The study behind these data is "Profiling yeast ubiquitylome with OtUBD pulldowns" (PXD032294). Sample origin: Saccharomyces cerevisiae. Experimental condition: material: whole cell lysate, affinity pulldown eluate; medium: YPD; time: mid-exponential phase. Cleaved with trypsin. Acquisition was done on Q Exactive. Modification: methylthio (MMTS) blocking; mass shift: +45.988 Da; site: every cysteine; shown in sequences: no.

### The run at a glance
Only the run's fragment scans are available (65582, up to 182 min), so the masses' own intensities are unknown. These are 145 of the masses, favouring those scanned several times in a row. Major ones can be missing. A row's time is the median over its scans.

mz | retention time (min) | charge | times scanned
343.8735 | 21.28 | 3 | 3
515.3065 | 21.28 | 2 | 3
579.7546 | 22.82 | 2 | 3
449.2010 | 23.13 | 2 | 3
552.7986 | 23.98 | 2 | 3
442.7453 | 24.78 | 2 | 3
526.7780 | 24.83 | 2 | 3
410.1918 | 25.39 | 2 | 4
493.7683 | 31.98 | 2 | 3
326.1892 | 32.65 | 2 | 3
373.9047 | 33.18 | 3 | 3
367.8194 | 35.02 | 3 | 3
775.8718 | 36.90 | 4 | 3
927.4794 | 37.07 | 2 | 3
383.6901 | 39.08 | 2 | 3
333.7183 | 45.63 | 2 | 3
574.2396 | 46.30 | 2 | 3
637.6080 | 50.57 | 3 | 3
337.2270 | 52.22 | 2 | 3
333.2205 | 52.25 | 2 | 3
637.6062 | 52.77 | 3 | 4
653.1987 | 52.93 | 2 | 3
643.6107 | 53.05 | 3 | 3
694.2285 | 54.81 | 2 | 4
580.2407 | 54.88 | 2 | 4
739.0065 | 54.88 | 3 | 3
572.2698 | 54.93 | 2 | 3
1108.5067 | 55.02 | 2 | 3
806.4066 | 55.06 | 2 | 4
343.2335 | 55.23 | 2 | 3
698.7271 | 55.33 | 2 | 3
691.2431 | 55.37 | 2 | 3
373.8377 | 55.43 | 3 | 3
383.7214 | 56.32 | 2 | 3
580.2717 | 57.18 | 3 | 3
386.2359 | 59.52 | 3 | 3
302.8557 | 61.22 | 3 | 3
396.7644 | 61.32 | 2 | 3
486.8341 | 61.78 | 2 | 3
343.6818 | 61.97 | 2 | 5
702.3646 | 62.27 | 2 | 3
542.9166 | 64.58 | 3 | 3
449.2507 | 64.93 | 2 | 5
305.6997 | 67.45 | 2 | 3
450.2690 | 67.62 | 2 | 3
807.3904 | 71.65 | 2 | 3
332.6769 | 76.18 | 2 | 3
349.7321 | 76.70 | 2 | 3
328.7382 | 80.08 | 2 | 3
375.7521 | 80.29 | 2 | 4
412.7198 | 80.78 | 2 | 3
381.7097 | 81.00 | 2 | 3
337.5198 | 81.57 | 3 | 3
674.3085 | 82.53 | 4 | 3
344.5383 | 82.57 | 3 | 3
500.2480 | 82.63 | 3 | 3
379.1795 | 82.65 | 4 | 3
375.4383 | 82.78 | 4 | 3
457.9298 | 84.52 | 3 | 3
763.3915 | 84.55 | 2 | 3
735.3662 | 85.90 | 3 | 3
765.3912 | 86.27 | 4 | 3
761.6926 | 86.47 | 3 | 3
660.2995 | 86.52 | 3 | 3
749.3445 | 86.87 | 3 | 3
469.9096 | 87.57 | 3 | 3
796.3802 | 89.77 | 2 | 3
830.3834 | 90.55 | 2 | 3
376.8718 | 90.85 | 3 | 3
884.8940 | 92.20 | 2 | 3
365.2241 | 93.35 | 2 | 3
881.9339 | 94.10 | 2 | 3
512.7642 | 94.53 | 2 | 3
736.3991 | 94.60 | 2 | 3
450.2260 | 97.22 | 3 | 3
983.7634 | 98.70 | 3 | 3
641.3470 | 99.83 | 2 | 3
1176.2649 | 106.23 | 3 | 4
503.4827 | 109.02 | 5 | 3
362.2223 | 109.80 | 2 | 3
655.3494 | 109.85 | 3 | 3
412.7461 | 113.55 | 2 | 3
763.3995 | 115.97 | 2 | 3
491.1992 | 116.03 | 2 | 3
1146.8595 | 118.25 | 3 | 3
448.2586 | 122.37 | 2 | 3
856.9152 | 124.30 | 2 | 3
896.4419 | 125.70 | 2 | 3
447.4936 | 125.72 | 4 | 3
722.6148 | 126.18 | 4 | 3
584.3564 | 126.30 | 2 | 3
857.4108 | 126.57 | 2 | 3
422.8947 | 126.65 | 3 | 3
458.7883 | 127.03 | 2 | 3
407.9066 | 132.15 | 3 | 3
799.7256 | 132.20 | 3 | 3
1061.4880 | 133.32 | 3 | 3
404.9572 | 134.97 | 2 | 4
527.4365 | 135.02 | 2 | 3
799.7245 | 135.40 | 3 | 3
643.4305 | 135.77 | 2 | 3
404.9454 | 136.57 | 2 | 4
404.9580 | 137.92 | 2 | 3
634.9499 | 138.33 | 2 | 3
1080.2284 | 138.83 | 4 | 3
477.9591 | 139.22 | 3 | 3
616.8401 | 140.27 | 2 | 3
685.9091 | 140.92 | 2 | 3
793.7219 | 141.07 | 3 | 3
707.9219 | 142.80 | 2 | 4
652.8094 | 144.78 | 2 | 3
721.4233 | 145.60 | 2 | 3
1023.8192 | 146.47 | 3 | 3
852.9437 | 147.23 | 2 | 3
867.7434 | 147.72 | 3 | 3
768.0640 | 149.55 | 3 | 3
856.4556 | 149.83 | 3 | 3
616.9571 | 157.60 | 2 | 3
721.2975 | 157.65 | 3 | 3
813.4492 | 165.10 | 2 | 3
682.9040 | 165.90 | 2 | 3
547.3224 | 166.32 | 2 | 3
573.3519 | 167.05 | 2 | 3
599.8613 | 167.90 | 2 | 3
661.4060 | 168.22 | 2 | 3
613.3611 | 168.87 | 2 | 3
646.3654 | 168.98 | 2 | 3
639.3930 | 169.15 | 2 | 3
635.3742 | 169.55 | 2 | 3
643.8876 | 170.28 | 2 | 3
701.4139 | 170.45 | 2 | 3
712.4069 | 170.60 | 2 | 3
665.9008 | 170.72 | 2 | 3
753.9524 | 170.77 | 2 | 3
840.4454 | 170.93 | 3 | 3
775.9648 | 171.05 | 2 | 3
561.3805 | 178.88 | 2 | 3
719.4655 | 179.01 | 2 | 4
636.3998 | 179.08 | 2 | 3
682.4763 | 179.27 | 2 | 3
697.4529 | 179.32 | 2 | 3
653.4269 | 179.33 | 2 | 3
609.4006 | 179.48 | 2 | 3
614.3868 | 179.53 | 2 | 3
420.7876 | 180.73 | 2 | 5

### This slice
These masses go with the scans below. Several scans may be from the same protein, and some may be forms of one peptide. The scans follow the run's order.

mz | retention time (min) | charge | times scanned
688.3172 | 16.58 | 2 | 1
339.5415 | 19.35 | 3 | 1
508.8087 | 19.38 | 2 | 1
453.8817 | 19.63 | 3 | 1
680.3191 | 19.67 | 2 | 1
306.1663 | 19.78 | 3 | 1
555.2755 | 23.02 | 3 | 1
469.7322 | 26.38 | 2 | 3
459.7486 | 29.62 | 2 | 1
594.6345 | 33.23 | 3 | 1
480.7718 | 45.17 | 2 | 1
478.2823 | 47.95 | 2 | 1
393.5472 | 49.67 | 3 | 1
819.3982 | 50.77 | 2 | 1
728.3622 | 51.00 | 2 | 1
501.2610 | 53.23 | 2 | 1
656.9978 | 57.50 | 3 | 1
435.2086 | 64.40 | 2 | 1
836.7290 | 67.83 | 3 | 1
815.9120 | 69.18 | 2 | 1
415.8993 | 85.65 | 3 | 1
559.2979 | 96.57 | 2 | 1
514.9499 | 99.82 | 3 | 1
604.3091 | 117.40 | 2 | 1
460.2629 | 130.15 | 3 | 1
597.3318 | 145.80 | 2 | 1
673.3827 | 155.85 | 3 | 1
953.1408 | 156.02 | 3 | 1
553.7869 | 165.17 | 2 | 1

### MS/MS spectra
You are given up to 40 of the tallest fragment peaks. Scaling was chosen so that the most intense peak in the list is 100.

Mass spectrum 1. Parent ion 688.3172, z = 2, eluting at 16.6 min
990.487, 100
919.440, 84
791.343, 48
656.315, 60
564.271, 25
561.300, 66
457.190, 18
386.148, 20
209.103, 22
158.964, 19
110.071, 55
Best match: M(ox)THAKDDSEVAR (prob. 0.90)
Source protein: External NADH-ubiquinone oxidoreductase 1, mitochondrial (NDE1, P40215)
Ion assignments: y5 (561.300) | y7 (791.343) | y8 (919.440) | y9 (990.487) | y10(2+) (564.271) | b3 (386.148) | b4 (457.190) | parent-CH4SO(2+) (656.315) | internal-HA (209.103) | immonium H (110.071)

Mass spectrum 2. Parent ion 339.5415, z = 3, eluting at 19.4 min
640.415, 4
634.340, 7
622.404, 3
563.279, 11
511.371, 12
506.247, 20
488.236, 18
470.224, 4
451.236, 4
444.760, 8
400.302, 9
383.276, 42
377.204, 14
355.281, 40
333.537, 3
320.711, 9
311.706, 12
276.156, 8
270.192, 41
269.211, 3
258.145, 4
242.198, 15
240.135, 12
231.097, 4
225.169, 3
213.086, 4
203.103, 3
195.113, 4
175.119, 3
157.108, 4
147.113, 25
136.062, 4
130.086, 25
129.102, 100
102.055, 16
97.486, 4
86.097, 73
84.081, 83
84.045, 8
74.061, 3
Best match: RIIKETEK (prob. 0.99)
Source protein: Ubiquitin-conjugating enzyme E2 13 (UBC13, P52490)
Ion assignments: y1 (147.113) | y1(2+) (74.061) | y2 (276.156) | y3 (377.204) | y4 (506.247) | y5 (634.340) | b2 (270.192) | b3 (383.276) | b4 (511.371) | b5 (640.415) | b5(2+) (320.711) | y1-H2O (129.102) | y1-NH3 (130.086) | y2-H2O (258.145) | y4-H2O (488.236) | b5-H2O (622.404) | b5-H2O(2+) (311.706) | a2 (242.198) | a3 (355.281) | parent-H2O(3+) (333.537) | internal-ET-CO (203.103) | internal-ET-H2O (213.086) | internal-ET (231.097) | immonium E-H2O (84.045) | immonium K-NH3 (84.081) | immonium L/I (86.097) | immonium E (102.055)

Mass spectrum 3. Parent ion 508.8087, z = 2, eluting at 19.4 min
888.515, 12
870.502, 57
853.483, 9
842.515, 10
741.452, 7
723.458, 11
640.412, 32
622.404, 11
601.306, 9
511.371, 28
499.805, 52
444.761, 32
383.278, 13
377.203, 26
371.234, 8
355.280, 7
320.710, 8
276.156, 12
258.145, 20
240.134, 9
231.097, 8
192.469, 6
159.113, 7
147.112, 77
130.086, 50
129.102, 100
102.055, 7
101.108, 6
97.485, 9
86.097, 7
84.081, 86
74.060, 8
The same neutral mass as scan 2, in a different charge state and at about the same time. Shared peaks include that scan's b3, b4, b5, b5(2+), y1, y2 and y3.
Best match: RIIKETEK (prob. 0.99)
Source protein: Ubiquitin-conjugating enzyme E2 13 (UBC13, P52490)
Ion assignments: y1 (147.112) | y2 (276.156) | y3 (377.203) | b3 (383.278) | b4 (511.371) | b5 (640.412) | b5(2+) (320.710) | b6(2+) (371.234) | b7 (870.502) | y1-H2O (129.102) | y1-NH3 (130.086) | y2-H2O (258.145) | b5-H2O (622.404) | b7-NH3 (853.483) | a3 (355.280) | parent-H2O(2+) (499.805) | internal-ET (231.097) | immonium T (74.060) | immonium K-NH3 (84.081) | immonium L/I (86.097) | immonium K (101.108) | immonium E (102.055)

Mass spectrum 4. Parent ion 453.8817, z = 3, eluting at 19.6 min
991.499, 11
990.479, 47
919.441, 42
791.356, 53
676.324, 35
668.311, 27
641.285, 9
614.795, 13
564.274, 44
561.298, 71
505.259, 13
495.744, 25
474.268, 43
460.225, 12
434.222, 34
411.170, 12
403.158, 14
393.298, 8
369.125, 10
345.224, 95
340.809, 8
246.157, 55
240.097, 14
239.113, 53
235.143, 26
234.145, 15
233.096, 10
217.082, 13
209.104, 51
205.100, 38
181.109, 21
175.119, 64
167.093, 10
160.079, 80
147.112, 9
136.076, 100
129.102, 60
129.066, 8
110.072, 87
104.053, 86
Against scan 1, the neutral mass is about 16.00 Da lighter. Recurring here: that scan's y5, y7, y8, y9 and y10(2+).
Best match: MTHAKDDSEVAR (prob. 0.99)
Source protein: External NADH-ubiquinone oxidoreductase 1, mitochondrial (NDE1, P40215)
Ion assignments: y1 (175.119) | y2 (246.157) | y3 (345.224) | y4 (474.268) | y5 (561.298) | y6 (676.324) | y7 (791.356) | y8 (919.441) | y8(2+) (460.225) | y9 (990.479) | y9(2+) (495.744) | y10(2+) (564.274) | y11(2+) (614.795) | b2 (233.096) | a2 (205.100) | internal-HA-CO (181.109) | internal-HA (209.104) | internal-SE (217.082) | internal-TH (239.113) | immonium M (104.053) | immonium H (110.072)

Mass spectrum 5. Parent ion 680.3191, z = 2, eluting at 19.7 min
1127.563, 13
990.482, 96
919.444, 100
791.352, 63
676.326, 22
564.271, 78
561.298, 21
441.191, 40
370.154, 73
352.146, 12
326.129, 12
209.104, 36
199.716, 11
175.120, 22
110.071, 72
The same neutral mass as scan 4, at another charge and at about the same time. The peaks in common include that scan's y1, y5, y6, y7, y8, y9 and y10(2+).
Best match: MTHAKDDSEVAR (prob. 0.99)
Source protein: External NADH-ubiquinone oxidoreductase 1, mitochondrial (NDE1, P40215)
Ion assignments: y1 (175.120) | y5 (561.298) | y6 (676.326) | y7 (791.352) | y8 (919.444) | y9 (990.482) | y10(2+) (564.271) | b3 (370.154) | b4 (441.191) | b3-H2O (352.146) | internal-HA (209.104) | immonium H (110.071)

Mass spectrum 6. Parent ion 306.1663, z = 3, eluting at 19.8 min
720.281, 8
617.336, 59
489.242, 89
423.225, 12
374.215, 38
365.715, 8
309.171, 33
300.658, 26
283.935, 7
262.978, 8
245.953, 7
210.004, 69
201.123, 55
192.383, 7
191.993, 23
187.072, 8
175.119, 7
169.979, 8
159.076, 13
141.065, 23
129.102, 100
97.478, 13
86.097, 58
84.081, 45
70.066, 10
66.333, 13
Best match: ADIKDAQR (prob. 0.99)
Source protein: Protein SSO2 (SSO2, P39926)
Ion assignments: y1 (175.119) | y3 (374.215) | y4 (489.242) | y5 (617.336) | y5(2+) (309.171) | y6(2+) (365.715) | y7(2+) (423.225) | b2 (187.072) | y5-NH3(2+) (300.658) | a2 (159.076) | immonium K-NH3 (84.081) | immonium L/I (86.097)

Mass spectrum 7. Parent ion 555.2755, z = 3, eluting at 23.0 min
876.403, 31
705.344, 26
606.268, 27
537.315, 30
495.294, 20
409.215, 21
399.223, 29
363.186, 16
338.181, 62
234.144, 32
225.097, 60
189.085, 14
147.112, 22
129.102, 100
Best match: KLDKDTSGNVNEESK (prob. 0.90)
Source protein: Origin recognition complex subunit 2 (ORC2, P32833)
Ion assignments: y1 (147.112) | y2 (234.144) | y3 (363.186) | y5 (606.268) | y6 (705.344) | y8 (876.403) | y1-H2O (129.102)

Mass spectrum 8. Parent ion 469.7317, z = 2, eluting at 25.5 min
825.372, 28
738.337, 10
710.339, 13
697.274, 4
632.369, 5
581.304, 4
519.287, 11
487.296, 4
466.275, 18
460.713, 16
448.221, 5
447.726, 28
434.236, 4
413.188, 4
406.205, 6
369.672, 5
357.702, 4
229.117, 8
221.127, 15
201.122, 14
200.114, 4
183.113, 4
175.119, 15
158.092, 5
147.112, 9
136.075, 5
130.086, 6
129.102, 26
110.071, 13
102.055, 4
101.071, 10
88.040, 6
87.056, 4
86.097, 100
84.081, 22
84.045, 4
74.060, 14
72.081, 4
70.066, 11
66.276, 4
Best match: IDEDYRK (prob. 0.99)
Source protein: Nucleoporin NUP157 (NUP157, P40064)
Ion assignments: y1 (147.112) | y3 (466.275) | y4 (581.304) | y5 (710.339) | y6 (825.372) | y6(2+) (413.188) | b2 (229.117) | y1-H2O (129.102) | y1-NH3 (130.086) | a2 (201.122) | immonium E-H2O (84.045) | immonium K-NH3 (84.081) | immonium L/I (86.097) | immonium D (88.040) | immonium E (102.055) | immonium Y (136.075)

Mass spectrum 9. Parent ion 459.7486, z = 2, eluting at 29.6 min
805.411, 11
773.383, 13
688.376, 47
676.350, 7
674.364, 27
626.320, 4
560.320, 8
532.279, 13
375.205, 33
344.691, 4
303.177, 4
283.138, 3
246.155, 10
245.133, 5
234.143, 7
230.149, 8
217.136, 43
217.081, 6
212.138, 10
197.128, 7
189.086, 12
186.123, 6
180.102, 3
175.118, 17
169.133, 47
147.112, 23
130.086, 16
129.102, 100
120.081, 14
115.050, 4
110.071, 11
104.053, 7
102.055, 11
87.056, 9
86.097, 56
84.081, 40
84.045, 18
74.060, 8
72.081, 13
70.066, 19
Best match: LMNGKPMK (prob. 0.99)
Source protein: Plasma membrane ATPase 1 (PMA1, P05030)
Ion assignments: y1 (147.112) | y3 (375.205) | y5 (560.320) | y6 (674.364) | b2 (245.133) | y1-H2O (129.102) | y1-NH3 (130.086) | a2 (217.136) | immonium P (70.066) | immonium K-NH3 (84.081) | immonium L/I (86.097) | immonium N (87.056) | immonium M (104.053)

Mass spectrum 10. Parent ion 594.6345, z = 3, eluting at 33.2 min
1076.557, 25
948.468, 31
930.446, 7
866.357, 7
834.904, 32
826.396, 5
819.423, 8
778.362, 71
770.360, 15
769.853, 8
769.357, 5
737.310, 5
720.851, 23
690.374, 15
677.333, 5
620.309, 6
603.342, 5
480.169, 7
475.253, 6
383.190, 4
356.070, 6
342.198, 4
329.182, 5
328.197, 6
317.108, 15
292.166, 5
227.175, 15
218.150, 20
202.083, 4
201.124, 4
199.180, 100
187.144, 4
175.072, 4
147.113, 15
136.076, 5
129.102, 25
Best match: IIDSNYKEESKEQAK (prob. 0.99)
Source protein: Protein SSO2 (SSO2, P39926)
Ion assignments: y1 (147.113) | y2 (218.150) | y4 (475.253) | y5 (603.342) | y6 (690.374) | y7 (819.423) | y8 (948.468) | y9 (1076.557) | y10(2+) (620.309) | y11(2+) (677.333) | y12(2+) (720.851) | y13(2+) (778.362) | y14(2+) (834.904) | b2 (227.175) | b3 (342.198) | y1-H2O (129.102) | y2-NH3 (201.124) | y3-H2O (328.197) | y3-NH3 (329.182) | y8-H2O (930.446) | y13-H2O(2+) (769.357) | y13-NH3(2+) (769.853) | y14-NH3(2+) (826.396) | a2 (199.180) | internal-SN (202.083) | internal-YK (292.166) | internal-DSN (317.108) | internal-DSNY (480.169) | immonium Y (136.076)

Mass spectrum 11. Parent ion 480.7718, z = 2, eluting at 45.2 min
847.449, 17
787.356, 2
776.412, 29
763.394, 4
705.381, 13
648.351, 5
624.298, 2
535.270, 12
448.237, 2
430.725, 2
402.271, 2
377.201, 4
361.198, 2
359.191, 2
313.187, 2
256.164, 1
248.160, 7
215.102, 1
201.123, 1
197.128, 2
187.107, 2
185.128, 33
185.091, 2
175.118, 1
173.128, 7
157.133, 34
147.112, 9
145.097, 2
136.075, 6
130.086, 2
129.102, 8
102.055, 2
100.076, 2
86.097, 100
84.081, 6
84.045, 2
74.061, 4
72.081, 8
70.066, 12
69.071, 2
Best match: IAAGLSAETK (prob. 0.99)
Source protein: Purine-cytosine permease FCY21 (FCY21, P40039)
Ion assignments: y1 (147.112) | y2 (248.160) | y3 (377.201) | y4 (448.237) | y5 (535.270) | y6 (648.351) | y7 (705.381) | y8 (776.412) | y9 (847.449) | b2 (185.128) | b3 (256.164) | b4 (313.187) | y1-H2O (129.102) | y1-NH3 (130.086) | y3-H2O (359.191) | a2 (157.133) | internal-LS-CO (173.128) | internal-LS (201.123) | immonium T (74.061) | immonium E-H2O (84.045) | immonium K-NH3 (84.081) | immonium L/I (86.097) | immonium E (102.055)

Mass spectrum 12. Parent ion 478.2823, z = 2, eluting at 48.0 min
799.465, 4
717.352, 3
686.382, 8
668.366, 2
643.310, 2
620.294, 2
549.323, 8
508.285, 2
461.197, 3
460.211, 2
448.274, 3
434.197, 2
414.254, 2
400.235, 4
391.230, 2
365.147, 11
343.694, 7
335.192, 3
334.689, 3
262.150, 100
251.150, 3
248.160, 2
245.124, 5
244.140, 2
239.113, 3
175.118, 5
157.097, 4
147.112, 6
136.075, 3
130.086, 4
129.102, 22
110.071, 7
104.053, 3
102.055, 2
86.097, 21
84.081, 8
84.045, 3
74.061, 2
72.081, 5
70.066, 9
Best match: GVLHTLSTK (prob. 0.99)
Source protein: Nucleoporin NUP157 (NUP157, P40064)
Ion assignments: y1 (147.112) | y2 (248.160) | y3 (335.192) | y4 (448.274) | y5 (549.323) | y6 (686.382) | y6(2+) (343.694) | y7 (799.465) | y7(2+) (400.235) | b2 (157.097) | b5 (508.285) | y1-NH3 (130.086) | y6-H2O (668.366) | y6-H2O(2+) (334.689) | y7-H2O(2+) (391.230) | a2 (129.102) | immonium V (72.081) | immonium T (74.061) | immonium K-NH3 (84.081) | immonium L/I (86.097) | immonium H (110.071)

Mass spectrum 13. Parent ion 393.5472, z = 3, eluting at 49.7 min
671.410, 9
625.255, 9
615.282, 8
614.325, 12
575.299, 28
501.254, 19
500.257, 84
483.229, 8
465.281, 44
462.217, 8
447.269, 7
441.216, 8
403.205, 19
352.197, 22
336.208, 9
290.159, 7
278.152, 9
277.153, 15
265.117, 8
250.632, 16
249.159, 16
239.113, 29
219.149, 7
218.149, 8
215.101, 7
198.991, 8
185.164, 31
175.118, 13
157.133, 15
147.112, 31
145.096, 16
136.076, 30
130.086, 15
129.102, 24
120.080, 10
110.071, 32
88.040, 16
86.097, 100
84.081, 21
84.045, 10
Best match: HTILVDPNNR (prob. 0.99)
Source protein: Pheromone-processing carboxypeptidase KEX1 (KEX1, P09620)
Ion assignments: y1 (175.118) | y3 (403.205) | y4 (500.257) | y4(2+) (250.632) | y5 (615.282) | b2 (239.113) | b3 (352.197) | b4 (465.281) | y4-NH3 (483.229) | b4-H2O (447.269) | internal-VD (215.101) | immonium L/I (86.097) | immonium D (88.040) | immonium H (110.071)

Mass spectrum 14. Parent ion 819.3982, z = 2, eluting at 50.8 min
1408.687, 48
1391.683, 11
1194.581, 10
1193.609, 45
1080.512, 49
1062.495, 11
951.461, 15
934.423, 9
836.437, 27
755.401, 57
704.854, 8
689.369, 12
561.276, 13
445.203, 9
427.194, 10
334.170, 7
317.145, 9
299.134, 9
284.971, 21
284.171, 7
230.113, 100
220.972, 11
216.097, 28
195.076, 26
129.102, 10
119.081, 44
Best match: TQSQIEDFKYNHK (prob. 0.99)
Source protein: External NADH-ubiquinone oxidoreductase 1, mitochondrial (NDE1, P40215)
Ion assignments: y2 (284.171) | y4 (561.276) | y5 (689.369) | y6 (836.437) | y7 (951.461) | y8 (1080.512) | y9 (1193.609) | y11 (1408.687) | y11(2+) (704.854) | b2 (230.113) | b3 (317.145) | b4 (445.203) | y1-H2O (129.102) | y7-NH3 (934.423) | y8-H2O (1062.495) | b3-H2O (299.134) | b4-H2O (427.194) | internal-QS (216.097)

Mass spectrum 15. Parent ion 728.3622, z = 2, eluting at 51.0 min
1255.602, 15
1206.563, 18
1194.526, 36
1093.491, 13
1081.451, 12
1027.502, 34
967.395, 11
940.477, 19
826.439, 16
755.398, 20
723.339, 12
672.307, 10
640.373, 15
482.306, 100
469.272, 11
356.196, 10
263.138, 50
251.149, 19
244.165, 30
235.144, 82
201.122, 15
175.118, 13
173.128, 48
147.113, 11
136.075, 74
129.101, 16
Best match: SINNSNADSAPPLR (prob. 0.99)
Source protein: Uncharacterized protein YEL043W (YEL043W, P32618)
Ion assignments: y1 (175.118) | y4 (482.306) | y6 (640.373) | y7 (755.398) | y8 (826.439) | y9 (940.477) | y10 (1027.502) | y12 (1255.602) | b2 (201.122) | a2 (173.128)

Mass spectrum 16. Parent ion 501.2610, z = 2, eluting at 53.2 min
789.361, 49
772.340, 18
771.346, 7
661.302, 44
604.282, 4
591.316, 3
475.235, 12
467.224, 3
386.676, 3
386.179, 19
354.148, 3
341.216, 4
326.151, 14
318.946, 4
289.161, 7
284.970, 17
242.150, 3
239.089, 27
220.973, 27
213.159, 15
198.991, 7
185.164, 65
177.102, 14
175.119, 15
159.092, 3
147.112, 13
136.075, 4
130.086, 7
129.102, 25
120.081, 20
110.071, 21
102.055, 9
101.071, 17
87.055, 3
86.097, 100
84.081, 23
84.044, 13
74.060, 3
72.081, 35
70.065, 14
Best match: VIQGEWNR (prob. 0.99)
Source protein: Nucleoporin NUP157 (NUP157, P40064)
Ion assignments: y1 (175.119) | y2 (289.161) | y3 (475.235) | y4 (604.282) | y5 (661.302) | y6 (789.361) | b2 (213.159) | b3 (341.216) | y6-H2O (771.346) | y6-NH3 (772.340) | y6-H2O(2+) (386.179) | a2 (185.164) | internal-IQ (242.150) | immonium V (72.081) | immonium E-H2O (84.044) | immonium L/I (86.097) | immonium N (87.055) | immonium Q (101.071) | immonium E (102.055) | immonium W (159.092)

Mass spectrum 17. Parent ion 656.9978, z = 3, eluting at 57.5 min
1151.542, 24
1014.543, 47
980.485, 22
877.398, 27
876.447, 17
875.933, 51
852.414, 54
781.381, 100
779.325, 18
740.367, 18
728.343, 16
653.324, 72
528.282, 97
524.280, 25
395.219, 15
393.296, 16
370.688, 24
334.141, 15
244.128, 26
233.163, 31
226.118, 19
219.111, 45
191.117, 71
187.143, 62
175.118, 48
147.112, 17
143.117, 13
Best match: FADKIDKGNQAQEYVSR (prob. 0.99)
Source protein: Nucleoporin NUP157 (NUP157, P40064)
Ion assignments: y1 (175.118) | y4 (524.280) | y5 (653.324) | y6 (781.381) | y7 (852.414) | y8 (980.485) | y10 (1151.542) | y15(2+) (875.933) | b2 (219.111) | b3 (334.141) | a2 (191.117) | internal-DK (244.128)

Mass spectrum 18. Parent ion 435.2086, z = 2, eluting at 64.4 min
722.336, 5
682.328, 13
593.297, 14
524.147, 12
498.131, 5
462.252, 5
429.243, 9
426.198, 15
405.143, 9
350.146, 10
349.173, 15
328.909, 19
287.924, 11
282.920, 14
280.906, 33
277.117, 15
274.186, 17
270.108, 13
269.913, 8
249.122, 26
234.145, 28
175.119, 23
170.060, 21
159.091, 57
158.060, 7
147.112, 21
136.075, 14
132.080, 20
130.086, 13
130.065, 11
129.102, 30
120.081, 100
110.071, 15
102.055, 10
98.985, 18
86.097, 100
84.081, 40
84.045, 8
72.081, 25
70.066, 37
Best match: FEMIDSK (prob. 0.99)
Source protein: Nucleoporin NUP157 (NUP157, P40064)
Ion assignments: y1 (147.112) | y2 (234.145) | y3 (349.173) | y4 (462.252) | y5 (593.297) | y6 (722.336) | b2 (277.117) | y1-H2O (129.102) | y1-NH3 (130.086) | a2 (249.122) | parent-H2O(2+) (426.198) | immonium E-H2O (84.045) | immonium K-NH3 (84.081) | immonium L/I (86.097) | immonium E (102.055) | immonium F (120.081)

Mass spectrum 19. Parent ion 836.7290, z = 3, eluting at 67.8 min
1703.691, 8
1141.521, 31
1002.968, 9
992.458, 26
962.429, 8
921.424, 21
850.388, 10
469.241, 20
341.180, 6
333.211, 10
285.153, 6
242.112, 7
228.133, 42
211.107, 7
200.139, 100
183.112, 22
Best match: NLGTTVSVEDEENKAASNSNDSVK (prob. 0.90)
Source protein: Phosphate permease PHO89 (PHO89, P38361)
Ion assignments: y3 (333.211) | y8 (850.388) | y9 (921.424) | y10 (992.458) | b2 (228.133) | b3 (285.153) | b2-NH3 (211.107) | b5-H2O (469.241) | a2 (200.139)

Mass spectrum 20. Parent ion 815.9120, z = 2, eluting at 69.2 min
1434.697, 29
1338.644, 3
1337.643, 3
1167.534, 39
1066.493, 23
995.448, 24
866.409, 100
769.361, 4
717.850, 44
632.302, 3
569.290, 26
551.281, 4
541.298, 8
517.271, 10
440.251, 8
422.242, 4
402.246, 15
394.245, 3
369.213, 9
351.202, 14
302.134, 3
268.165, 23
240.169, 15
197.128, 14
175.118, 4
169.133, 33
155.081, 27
Best match: PVPGITAEPHDDNLR (prob. 0.99)
Source protein: Ubiquitin-conjugating enzyme E2 13 (UBC13, P52490)
Ion assignments: y1 (175.118) | y3 (402.246) | y4 (517.271) | y5 (632.302) | y6 (769.361) | y7 (866.409) | y8 (995.448) | y9 (1066.493) | y10 (1167.534) | y12 (1337.643) | y13 (1434.697) | y13(2+) (717.850) | b2 (197.128) | b4 (351.202) | a2 (169.133) | internal-PG (155.081) | internal-PGI (268.165) | internal-TAE (302.134) | internal-PGIT (369.213) | internal-PGITA (440.251) | internal-PGITAE (569.290) | y12+i (1338.644)

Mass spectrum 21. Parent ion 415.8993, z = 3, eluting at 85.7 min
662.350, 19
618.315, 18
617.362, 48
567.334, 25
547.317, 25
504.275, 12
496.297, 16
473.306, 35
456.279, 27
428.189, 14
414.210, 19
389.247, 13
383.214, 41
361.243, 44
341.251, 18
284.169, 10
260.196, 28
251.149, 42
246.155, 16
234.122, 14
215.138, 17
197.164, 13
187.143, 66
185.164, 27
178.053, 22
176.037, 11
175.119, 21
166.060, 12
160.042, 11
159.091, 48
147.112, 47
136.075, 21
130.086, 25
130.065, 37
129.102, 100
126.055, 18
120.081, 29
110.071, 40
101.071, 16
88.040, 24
Best match: KVLDQDWTLK (prob. 0.99)
Source protein: Phosphate permease PHO89 (PHO89, P38361)
Ion assignments: y1 (147.112) | y2 (260.196) | y3 (361.243) | y4 (547.317) | y5 (662.350) | b3 (341.251) | b4 (456.279) | y1-H2O (129.102) | y1-NH3 (130.086) | immonium D (88.040) | immonium Q (101.071) | immonium W (159.091)

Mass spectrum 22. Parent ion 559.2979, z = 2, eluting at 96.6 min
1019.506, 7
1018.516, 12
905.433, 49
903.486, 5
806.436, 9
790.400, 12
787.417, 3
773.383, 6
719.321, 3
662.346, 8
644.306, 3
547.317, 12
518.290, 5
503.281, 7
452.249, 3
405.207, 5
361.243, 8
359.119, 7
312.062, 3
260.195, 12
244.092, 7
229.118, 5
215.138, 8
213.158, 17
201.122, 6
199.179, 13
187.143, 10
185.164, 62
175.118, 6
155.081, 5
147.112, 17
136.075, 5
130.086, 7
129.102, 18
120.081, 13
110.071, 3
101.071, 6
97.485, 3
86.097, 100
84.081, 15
Relative to scan 21, this peptide measures about 128.09 Da lighter. Recurring here: scan 21's y1, y2, y3, y4 and y5. Shifted by that mass: scan 21's b3 to 213.158 (b2 here).
Best match: VLDQDWTLK (prob. 0.99)
Source protein: Phosphate permease PHO89 (PHO89, P38361)
Ion assignments: y1 (147.112) | y2 (260.195) | y3 (361.243) | y4 (547.317) | y5 (662.346) | y6 (790.400) | y7 (905.433) | y8 (1018.516) | b2 (213.158) | y1-H2O (129.102) | y1-NH3 (130.086) | y6-NH3 (773.383) | a2 (185.164) | internal-TL-CO (187.143) | internal-LD-CO (201.122) | internal-TL (215.138) | internal-LD (229.118) | internal-DQ (244.092) | internal-DQD (359.119) | immonium K-NH3 (84.081) | immonium L/I (86.097) | immonium Q (101.071)

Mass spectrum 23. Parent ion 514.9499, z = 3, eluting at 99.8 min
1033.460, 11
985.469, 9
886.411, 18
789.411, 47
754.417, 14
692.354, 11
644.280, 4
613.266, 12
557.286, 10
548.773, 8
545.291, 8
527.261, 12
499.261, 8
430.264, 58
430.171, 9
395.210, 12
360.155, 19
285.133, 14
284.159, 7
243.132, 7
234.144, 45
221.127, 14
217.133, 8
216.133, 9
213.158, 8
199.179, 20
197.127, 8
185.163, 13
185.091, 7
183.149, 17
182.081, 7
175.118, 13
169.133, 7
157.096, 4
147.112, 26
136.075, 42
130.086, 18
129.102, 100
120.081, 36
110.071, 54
Best match: KVLEFHPFDPVSK (prob. 0.99)
Source protein: Plasma membrane ATPase 1 (PMA1, P05030) (or a close relative)
Ion assignments: y1 (147.112) | y2 (234.144) | y4 (430.264) | y5 (545.291) | y6 (692.354) | y7 (789.411) | y7(2+) (395.210) | b6 (754.417) | b9(2+) (557.286) | y1-H2O (129.102) | y1-NH3 (130.086) | y2-H2O (216.133) | b9-NH3(2+) (548.773) | internal-PV-CO (169.133) | internal-VL-CO (185.163) | internal-PV (197.127) | internal-VL (213.158) | internal-LE (243.132) | internal-PVS (284.159) | internal-FH (285.133) | internal-PFD (360.155) | internal-LEFH (527.261) | immonium H (110.071) | immonium F (120.081)

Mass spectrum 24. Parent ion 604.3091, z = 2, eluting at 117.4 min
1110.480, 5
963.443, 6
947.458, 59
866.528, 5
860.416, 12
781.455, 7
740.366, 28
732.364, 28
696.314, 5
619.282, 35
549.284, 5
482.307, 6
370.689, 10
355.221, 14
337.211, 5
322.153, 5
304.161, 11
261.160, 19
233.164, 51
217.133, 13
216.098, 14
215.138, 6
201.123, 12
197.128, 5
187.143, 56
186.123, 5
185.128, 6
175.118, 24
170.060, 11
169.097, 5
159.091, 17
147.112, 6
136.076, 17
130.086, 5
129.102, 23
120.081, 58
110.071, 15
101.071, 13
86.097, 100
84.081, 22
Best match: LFSQIWEER (prob. 0.99)
Source protein: Nucleoporin NUP157 (NUP157, P40064)
Ion assignments: y1 (175.118) | y2 (304.161) | y4 (619.282) | y5 (732.364) | y6 (860.416) | y7 (947.458) | b2 (261.160) | a2 (233.164) | internal-SQ (216.098) | immonium L/I (86.097) | immonium Q (101.071) | immonium F (120.081) | immonium W (159.091)

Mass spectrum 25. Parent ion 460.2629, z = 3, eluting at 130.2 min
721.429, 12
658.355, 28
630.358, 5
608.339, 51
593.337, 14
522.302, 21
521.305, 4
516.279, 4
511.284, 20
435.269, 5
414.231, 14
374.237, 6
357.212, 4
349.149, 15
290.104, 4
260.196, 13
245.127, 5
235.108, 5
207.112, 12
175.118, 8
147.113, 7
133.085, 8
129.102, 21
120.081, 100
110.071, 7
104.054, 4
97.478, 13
Best match: GKIDPFISFNLK (prob. 0.99)
Source protein: Membrane protein PTM1 (PTM1, P32857)
Ion assignments: y1 (147.113) | y2 (260.196) | y3 (374.237) | y4 (521.305) | y5 (608.339) | y6 (721.429) | b4 (414.231) | b5 (511.284) | b6 (658.355) | y1-H2O (129.102) | y3-NH3 (357.212) | a6 (630.358) | internal-SF-CO (207.112) | internal-SF (235.108) | internal-PF (245.127) | internal-SFN (349.149) | immonium F (120.081)

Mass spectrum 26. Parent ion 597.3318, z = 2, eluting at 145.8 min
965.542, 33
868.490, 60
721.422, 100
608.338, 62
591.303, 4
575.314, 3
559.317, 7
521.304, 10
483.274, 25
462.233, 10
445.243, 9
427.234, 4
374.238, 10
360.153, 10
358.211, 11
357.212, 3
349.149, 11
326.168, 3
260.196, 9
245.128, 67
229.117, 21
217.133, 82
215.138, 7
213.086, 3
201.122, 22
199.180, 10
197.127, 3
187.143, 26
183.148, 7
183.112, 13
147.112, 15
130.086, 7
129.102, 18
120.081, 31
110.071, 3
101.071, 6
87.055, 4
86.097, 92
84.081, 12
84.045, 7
Relative to scan 25, this peptide measures about 185.12 Da lighter. Recurring here: that scan's y1, y2, y3, y4, y5 and y6. Moved by the same mass: that scan's b4 to 229.117 (b2 here), b5 to 326.168 (b3 here).
Best match: IDPFISFNLK (prob. 0.99)
Source protein: Membrane protein PTM1 (PTM1, P32857)
Ion assignments: y1 (147.112) | y2 (260.196) | y3 (374.238) | y4 (521.304) | y5 (608.338) | y6 (721.422) | y7 (868.490) | y8 (965.542) | y8(2+) (483.274) | b2 (229.117) | b3 (326.168) | y1-H2O (129.102) | y1-NH3 (130.086) | y3-NH3 (357.212) | a2 (201.122) | internal-DP (213.086) | internal-PF-CO (217.133) | internal-PF (245.128) | internal-SFN (349.149) | internal-PFI (358.211) | internal-DPF (360.153) | internal-PFIS (445.243) | internal-ISFN (462.233) | immonium K-NH3 (84.081) | immonium L/I (86.097) | immonium N (87.055) | immonium F (120.081)

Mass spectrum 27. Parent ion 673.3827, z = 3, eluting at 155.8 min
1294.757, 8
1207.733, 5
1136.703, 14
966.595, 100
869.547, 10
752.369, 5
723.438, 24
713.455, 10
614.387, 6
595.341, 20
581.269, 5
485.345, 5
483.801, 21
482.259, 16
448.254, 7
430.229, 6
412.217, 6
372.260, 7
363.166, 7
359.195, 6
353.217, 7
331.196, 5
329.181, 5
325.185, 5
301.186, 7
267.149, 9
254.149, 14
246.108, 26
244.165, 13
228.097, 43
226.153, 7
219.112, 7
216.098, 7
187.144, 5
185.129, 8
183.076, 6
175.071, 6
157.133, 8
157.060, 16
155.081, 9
Best match: SSALAFFSAGIPGVVEIKPK (prob. 0.99)
Source protein: Nucleoporin NUP157 (NUP157, P40064)
Ion assignments: y2 (244.165) | y3 (372.260) | y4 (485.345) | y5 (614.387) | y6 (713.455) | y8 (869.547) | y9 (966.595) | y9(2+) (483.801) | y11 (1136.703) | y12 (1207.733) | b2 (175.071) | b3 (246.108) | b4 (359.195) | b5 (430.229) | y2-H2O (226.153) | b2-H2O (157.060) | b3-H2O (228.097) | b5-H2O (412.217) | a4 (331.196) | internal-PG (155.081) | internal-AL-CO (157.133) | internal-AL (185.129) | internal-SAG (216.098) | internal-AF (219.112) | internal-PGV (254.149) | internal-GIPG (325.185) | internal-SAGI (329.181) | internal-PGVV (353.217) | internal-FSAG (363.166) | internal-PGVVE (482.259) | internal-PGVVEI (595.341)

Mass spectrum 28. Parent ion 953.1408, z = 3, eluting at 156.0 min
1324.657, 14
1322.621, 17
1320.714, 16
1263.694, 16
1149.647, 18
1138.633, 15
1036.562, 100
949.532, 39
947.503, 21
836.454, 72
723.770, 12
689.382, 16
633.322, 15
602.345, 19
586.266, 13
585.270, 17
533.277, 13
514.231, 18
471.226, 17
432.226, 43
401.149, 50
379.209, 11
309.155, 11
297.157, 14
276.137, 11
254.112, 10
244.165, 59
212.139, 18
Best match: SVDDYTSIEQSPSIANISIFSPASSLK as its M+1 isotope (prob. 0.80); alternatively SVDDYTSIEQ(deam)SPSIANISIFSPASSLK (prob. 0.10)
Source protein: Nucleoporin NUP157 (NUP157, P40064)
Ion assignments, taking the likeliest candidate: y6 (602.345) | y7 (689.382) | y8 (836.454) | y9 (949.532) | y10 (1036.562) | y11 (1149.647) | y12 (1263.694)

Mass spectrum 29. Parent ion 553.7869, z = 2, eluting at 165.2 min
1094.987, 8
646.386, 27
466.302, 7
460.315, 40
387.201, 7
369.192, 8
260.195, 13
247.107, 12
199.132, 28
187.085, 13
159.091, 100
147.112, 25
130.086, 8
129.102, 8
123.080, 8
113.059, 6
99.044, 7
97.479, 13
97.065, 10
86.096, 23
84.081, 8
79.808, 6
Best match: (pyro)-QYWWSLLK (prob. 0.99)
Source protein: Phosphate permease PHO89 (PHO89, P38361)
Ion assignments: y1 (147.112) | y2 (260.195) | y4 (460.315) | y5 (646.386) | y1-H2O (129.102) | y1-NH3 (130.086) | a2 (247.107) | internal-WSL-H2O (369.192) | internal-WSL (387.201) | immonium K-NH3 (84.081) | immonium L/I (86.096) | immonium W (159.091)

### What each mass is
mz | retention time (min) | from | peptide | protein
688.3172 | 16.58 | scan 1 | M(ox)THAKDDSEVAR | NDE1
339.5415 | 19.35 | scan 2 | RIIKETEK | UBC13
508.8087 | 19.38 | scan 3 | RIIKETEK | UBC13
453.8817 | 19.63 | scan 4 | MTHAKDDSEVAR | NDE1
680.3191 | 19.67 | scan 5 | MTHAKDDSEVAR | NDE1
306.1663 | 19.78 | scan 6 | ADIKDAQR | SSO2
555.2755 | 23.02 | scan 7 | KLDKDTSGNVNEESK | ORC2
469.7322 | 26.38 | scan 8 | IDEDYRK | NUP157
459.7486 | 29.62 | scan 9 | LMNGKPMK | PMA1
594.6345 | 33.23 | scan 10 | IIDSNYKEESKEQAK | SSO2
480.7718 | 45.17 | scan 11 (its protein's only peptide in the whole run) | IAAGLSAETK | FCY21 (rests on one peptide)
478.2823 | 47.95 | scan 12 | GVLHTLSTK | NUP157
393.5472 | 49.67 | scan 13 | HTILVDPNNR | KEX1
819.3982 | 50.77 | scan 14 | TQSQIEDFKYNHK | NDE1
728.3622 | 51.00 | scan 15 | SINNSNADSAPPLR | YEL043W
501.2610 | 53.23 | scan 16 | VIQGEWNR | NUP157
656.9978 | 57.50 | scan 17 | FADKIDKGNQAQEYVSR | NUP157
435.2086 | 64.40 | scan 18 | FEMIDSK | NUP157
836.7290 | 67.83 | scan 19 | NLGTTVSVEDEENKAASNSNDSVK | PHO89
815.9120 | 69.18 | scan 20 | PVPGITAEPHDDNLR | UBC13
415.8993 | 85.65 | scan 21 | KVLDQDWTLK | PHO89
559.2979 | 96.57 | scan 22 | VLDQDWTLK | PHO89
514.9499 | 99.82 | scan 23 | KVLEFHPFDPVSK | PMA1 (or a close relative)
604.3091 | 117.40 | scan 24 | LFSQIWEER | NUP157
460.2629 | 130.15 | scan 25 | GKIDPFISFNLK | PTM1
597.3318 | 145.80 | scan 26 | IDPFISFNLK | PTM1
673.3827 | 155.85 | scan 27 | SSALAFFSAGIPGVVEIKPK | NUP157
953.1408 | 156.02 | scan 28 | SVDDYTSIEQSPSIANISIFSPASSLK as its M+1 isotope (uncertain) | NUP157
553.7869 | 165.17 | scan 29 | (pyro)-QYWWSLLK | PHO89

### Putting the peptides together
- Scans 1, 4, 5 and 14: 2 peptides of External NADH-ubiquinone oxidoreductase 1, mitochondrial (NDE1, P40215). These scans cover residues 463-474 and 482-494 of its 560 residues.
- Scans 2, 3 and 20: 2 peptides of Ubiquitin-conjugating enzyme E2 13 (UBC13, P52490). These scans cover residues 7-14 and 19-33 of its 153 residues.
- Scans 6 and 10: 2 peptides of Protein SSO2 (SSO2, P39926). These scans cover residues 100-107 and 135-149 of its 295 residues.
- Scans 8, 12, 16, 17, 18, 24, 27 and 28: 8 peptides of Nucleoporin NUP157 (NUP157, P40064). These scans cover residues 352-360, 659-678, 719-727, 916-922, 970-986, 1014-1040, 1183-1189 and 1233-1240 of its 1391 residues.
- Scans 9 and 23: 2 peptides of Plasma membrane ATPase 1 (PMA1, P05030). These scans cover residues 444-456 and 885-892 of its 918 residues. 1 of the peptides could also come from a close relative.
- Scans 19, 21, 22 and 29: 4 peptides of Phosphate permease PHO89 (PHO89, P38361). These scans cover residues 247-256, 293-316 and 341-348 of its 574 residues.
- Scans 25 and 26: 2 peptides of Membrane protein PTM1 (PTM1, P32857). These scans cover residues 50-61 of its 523 residues.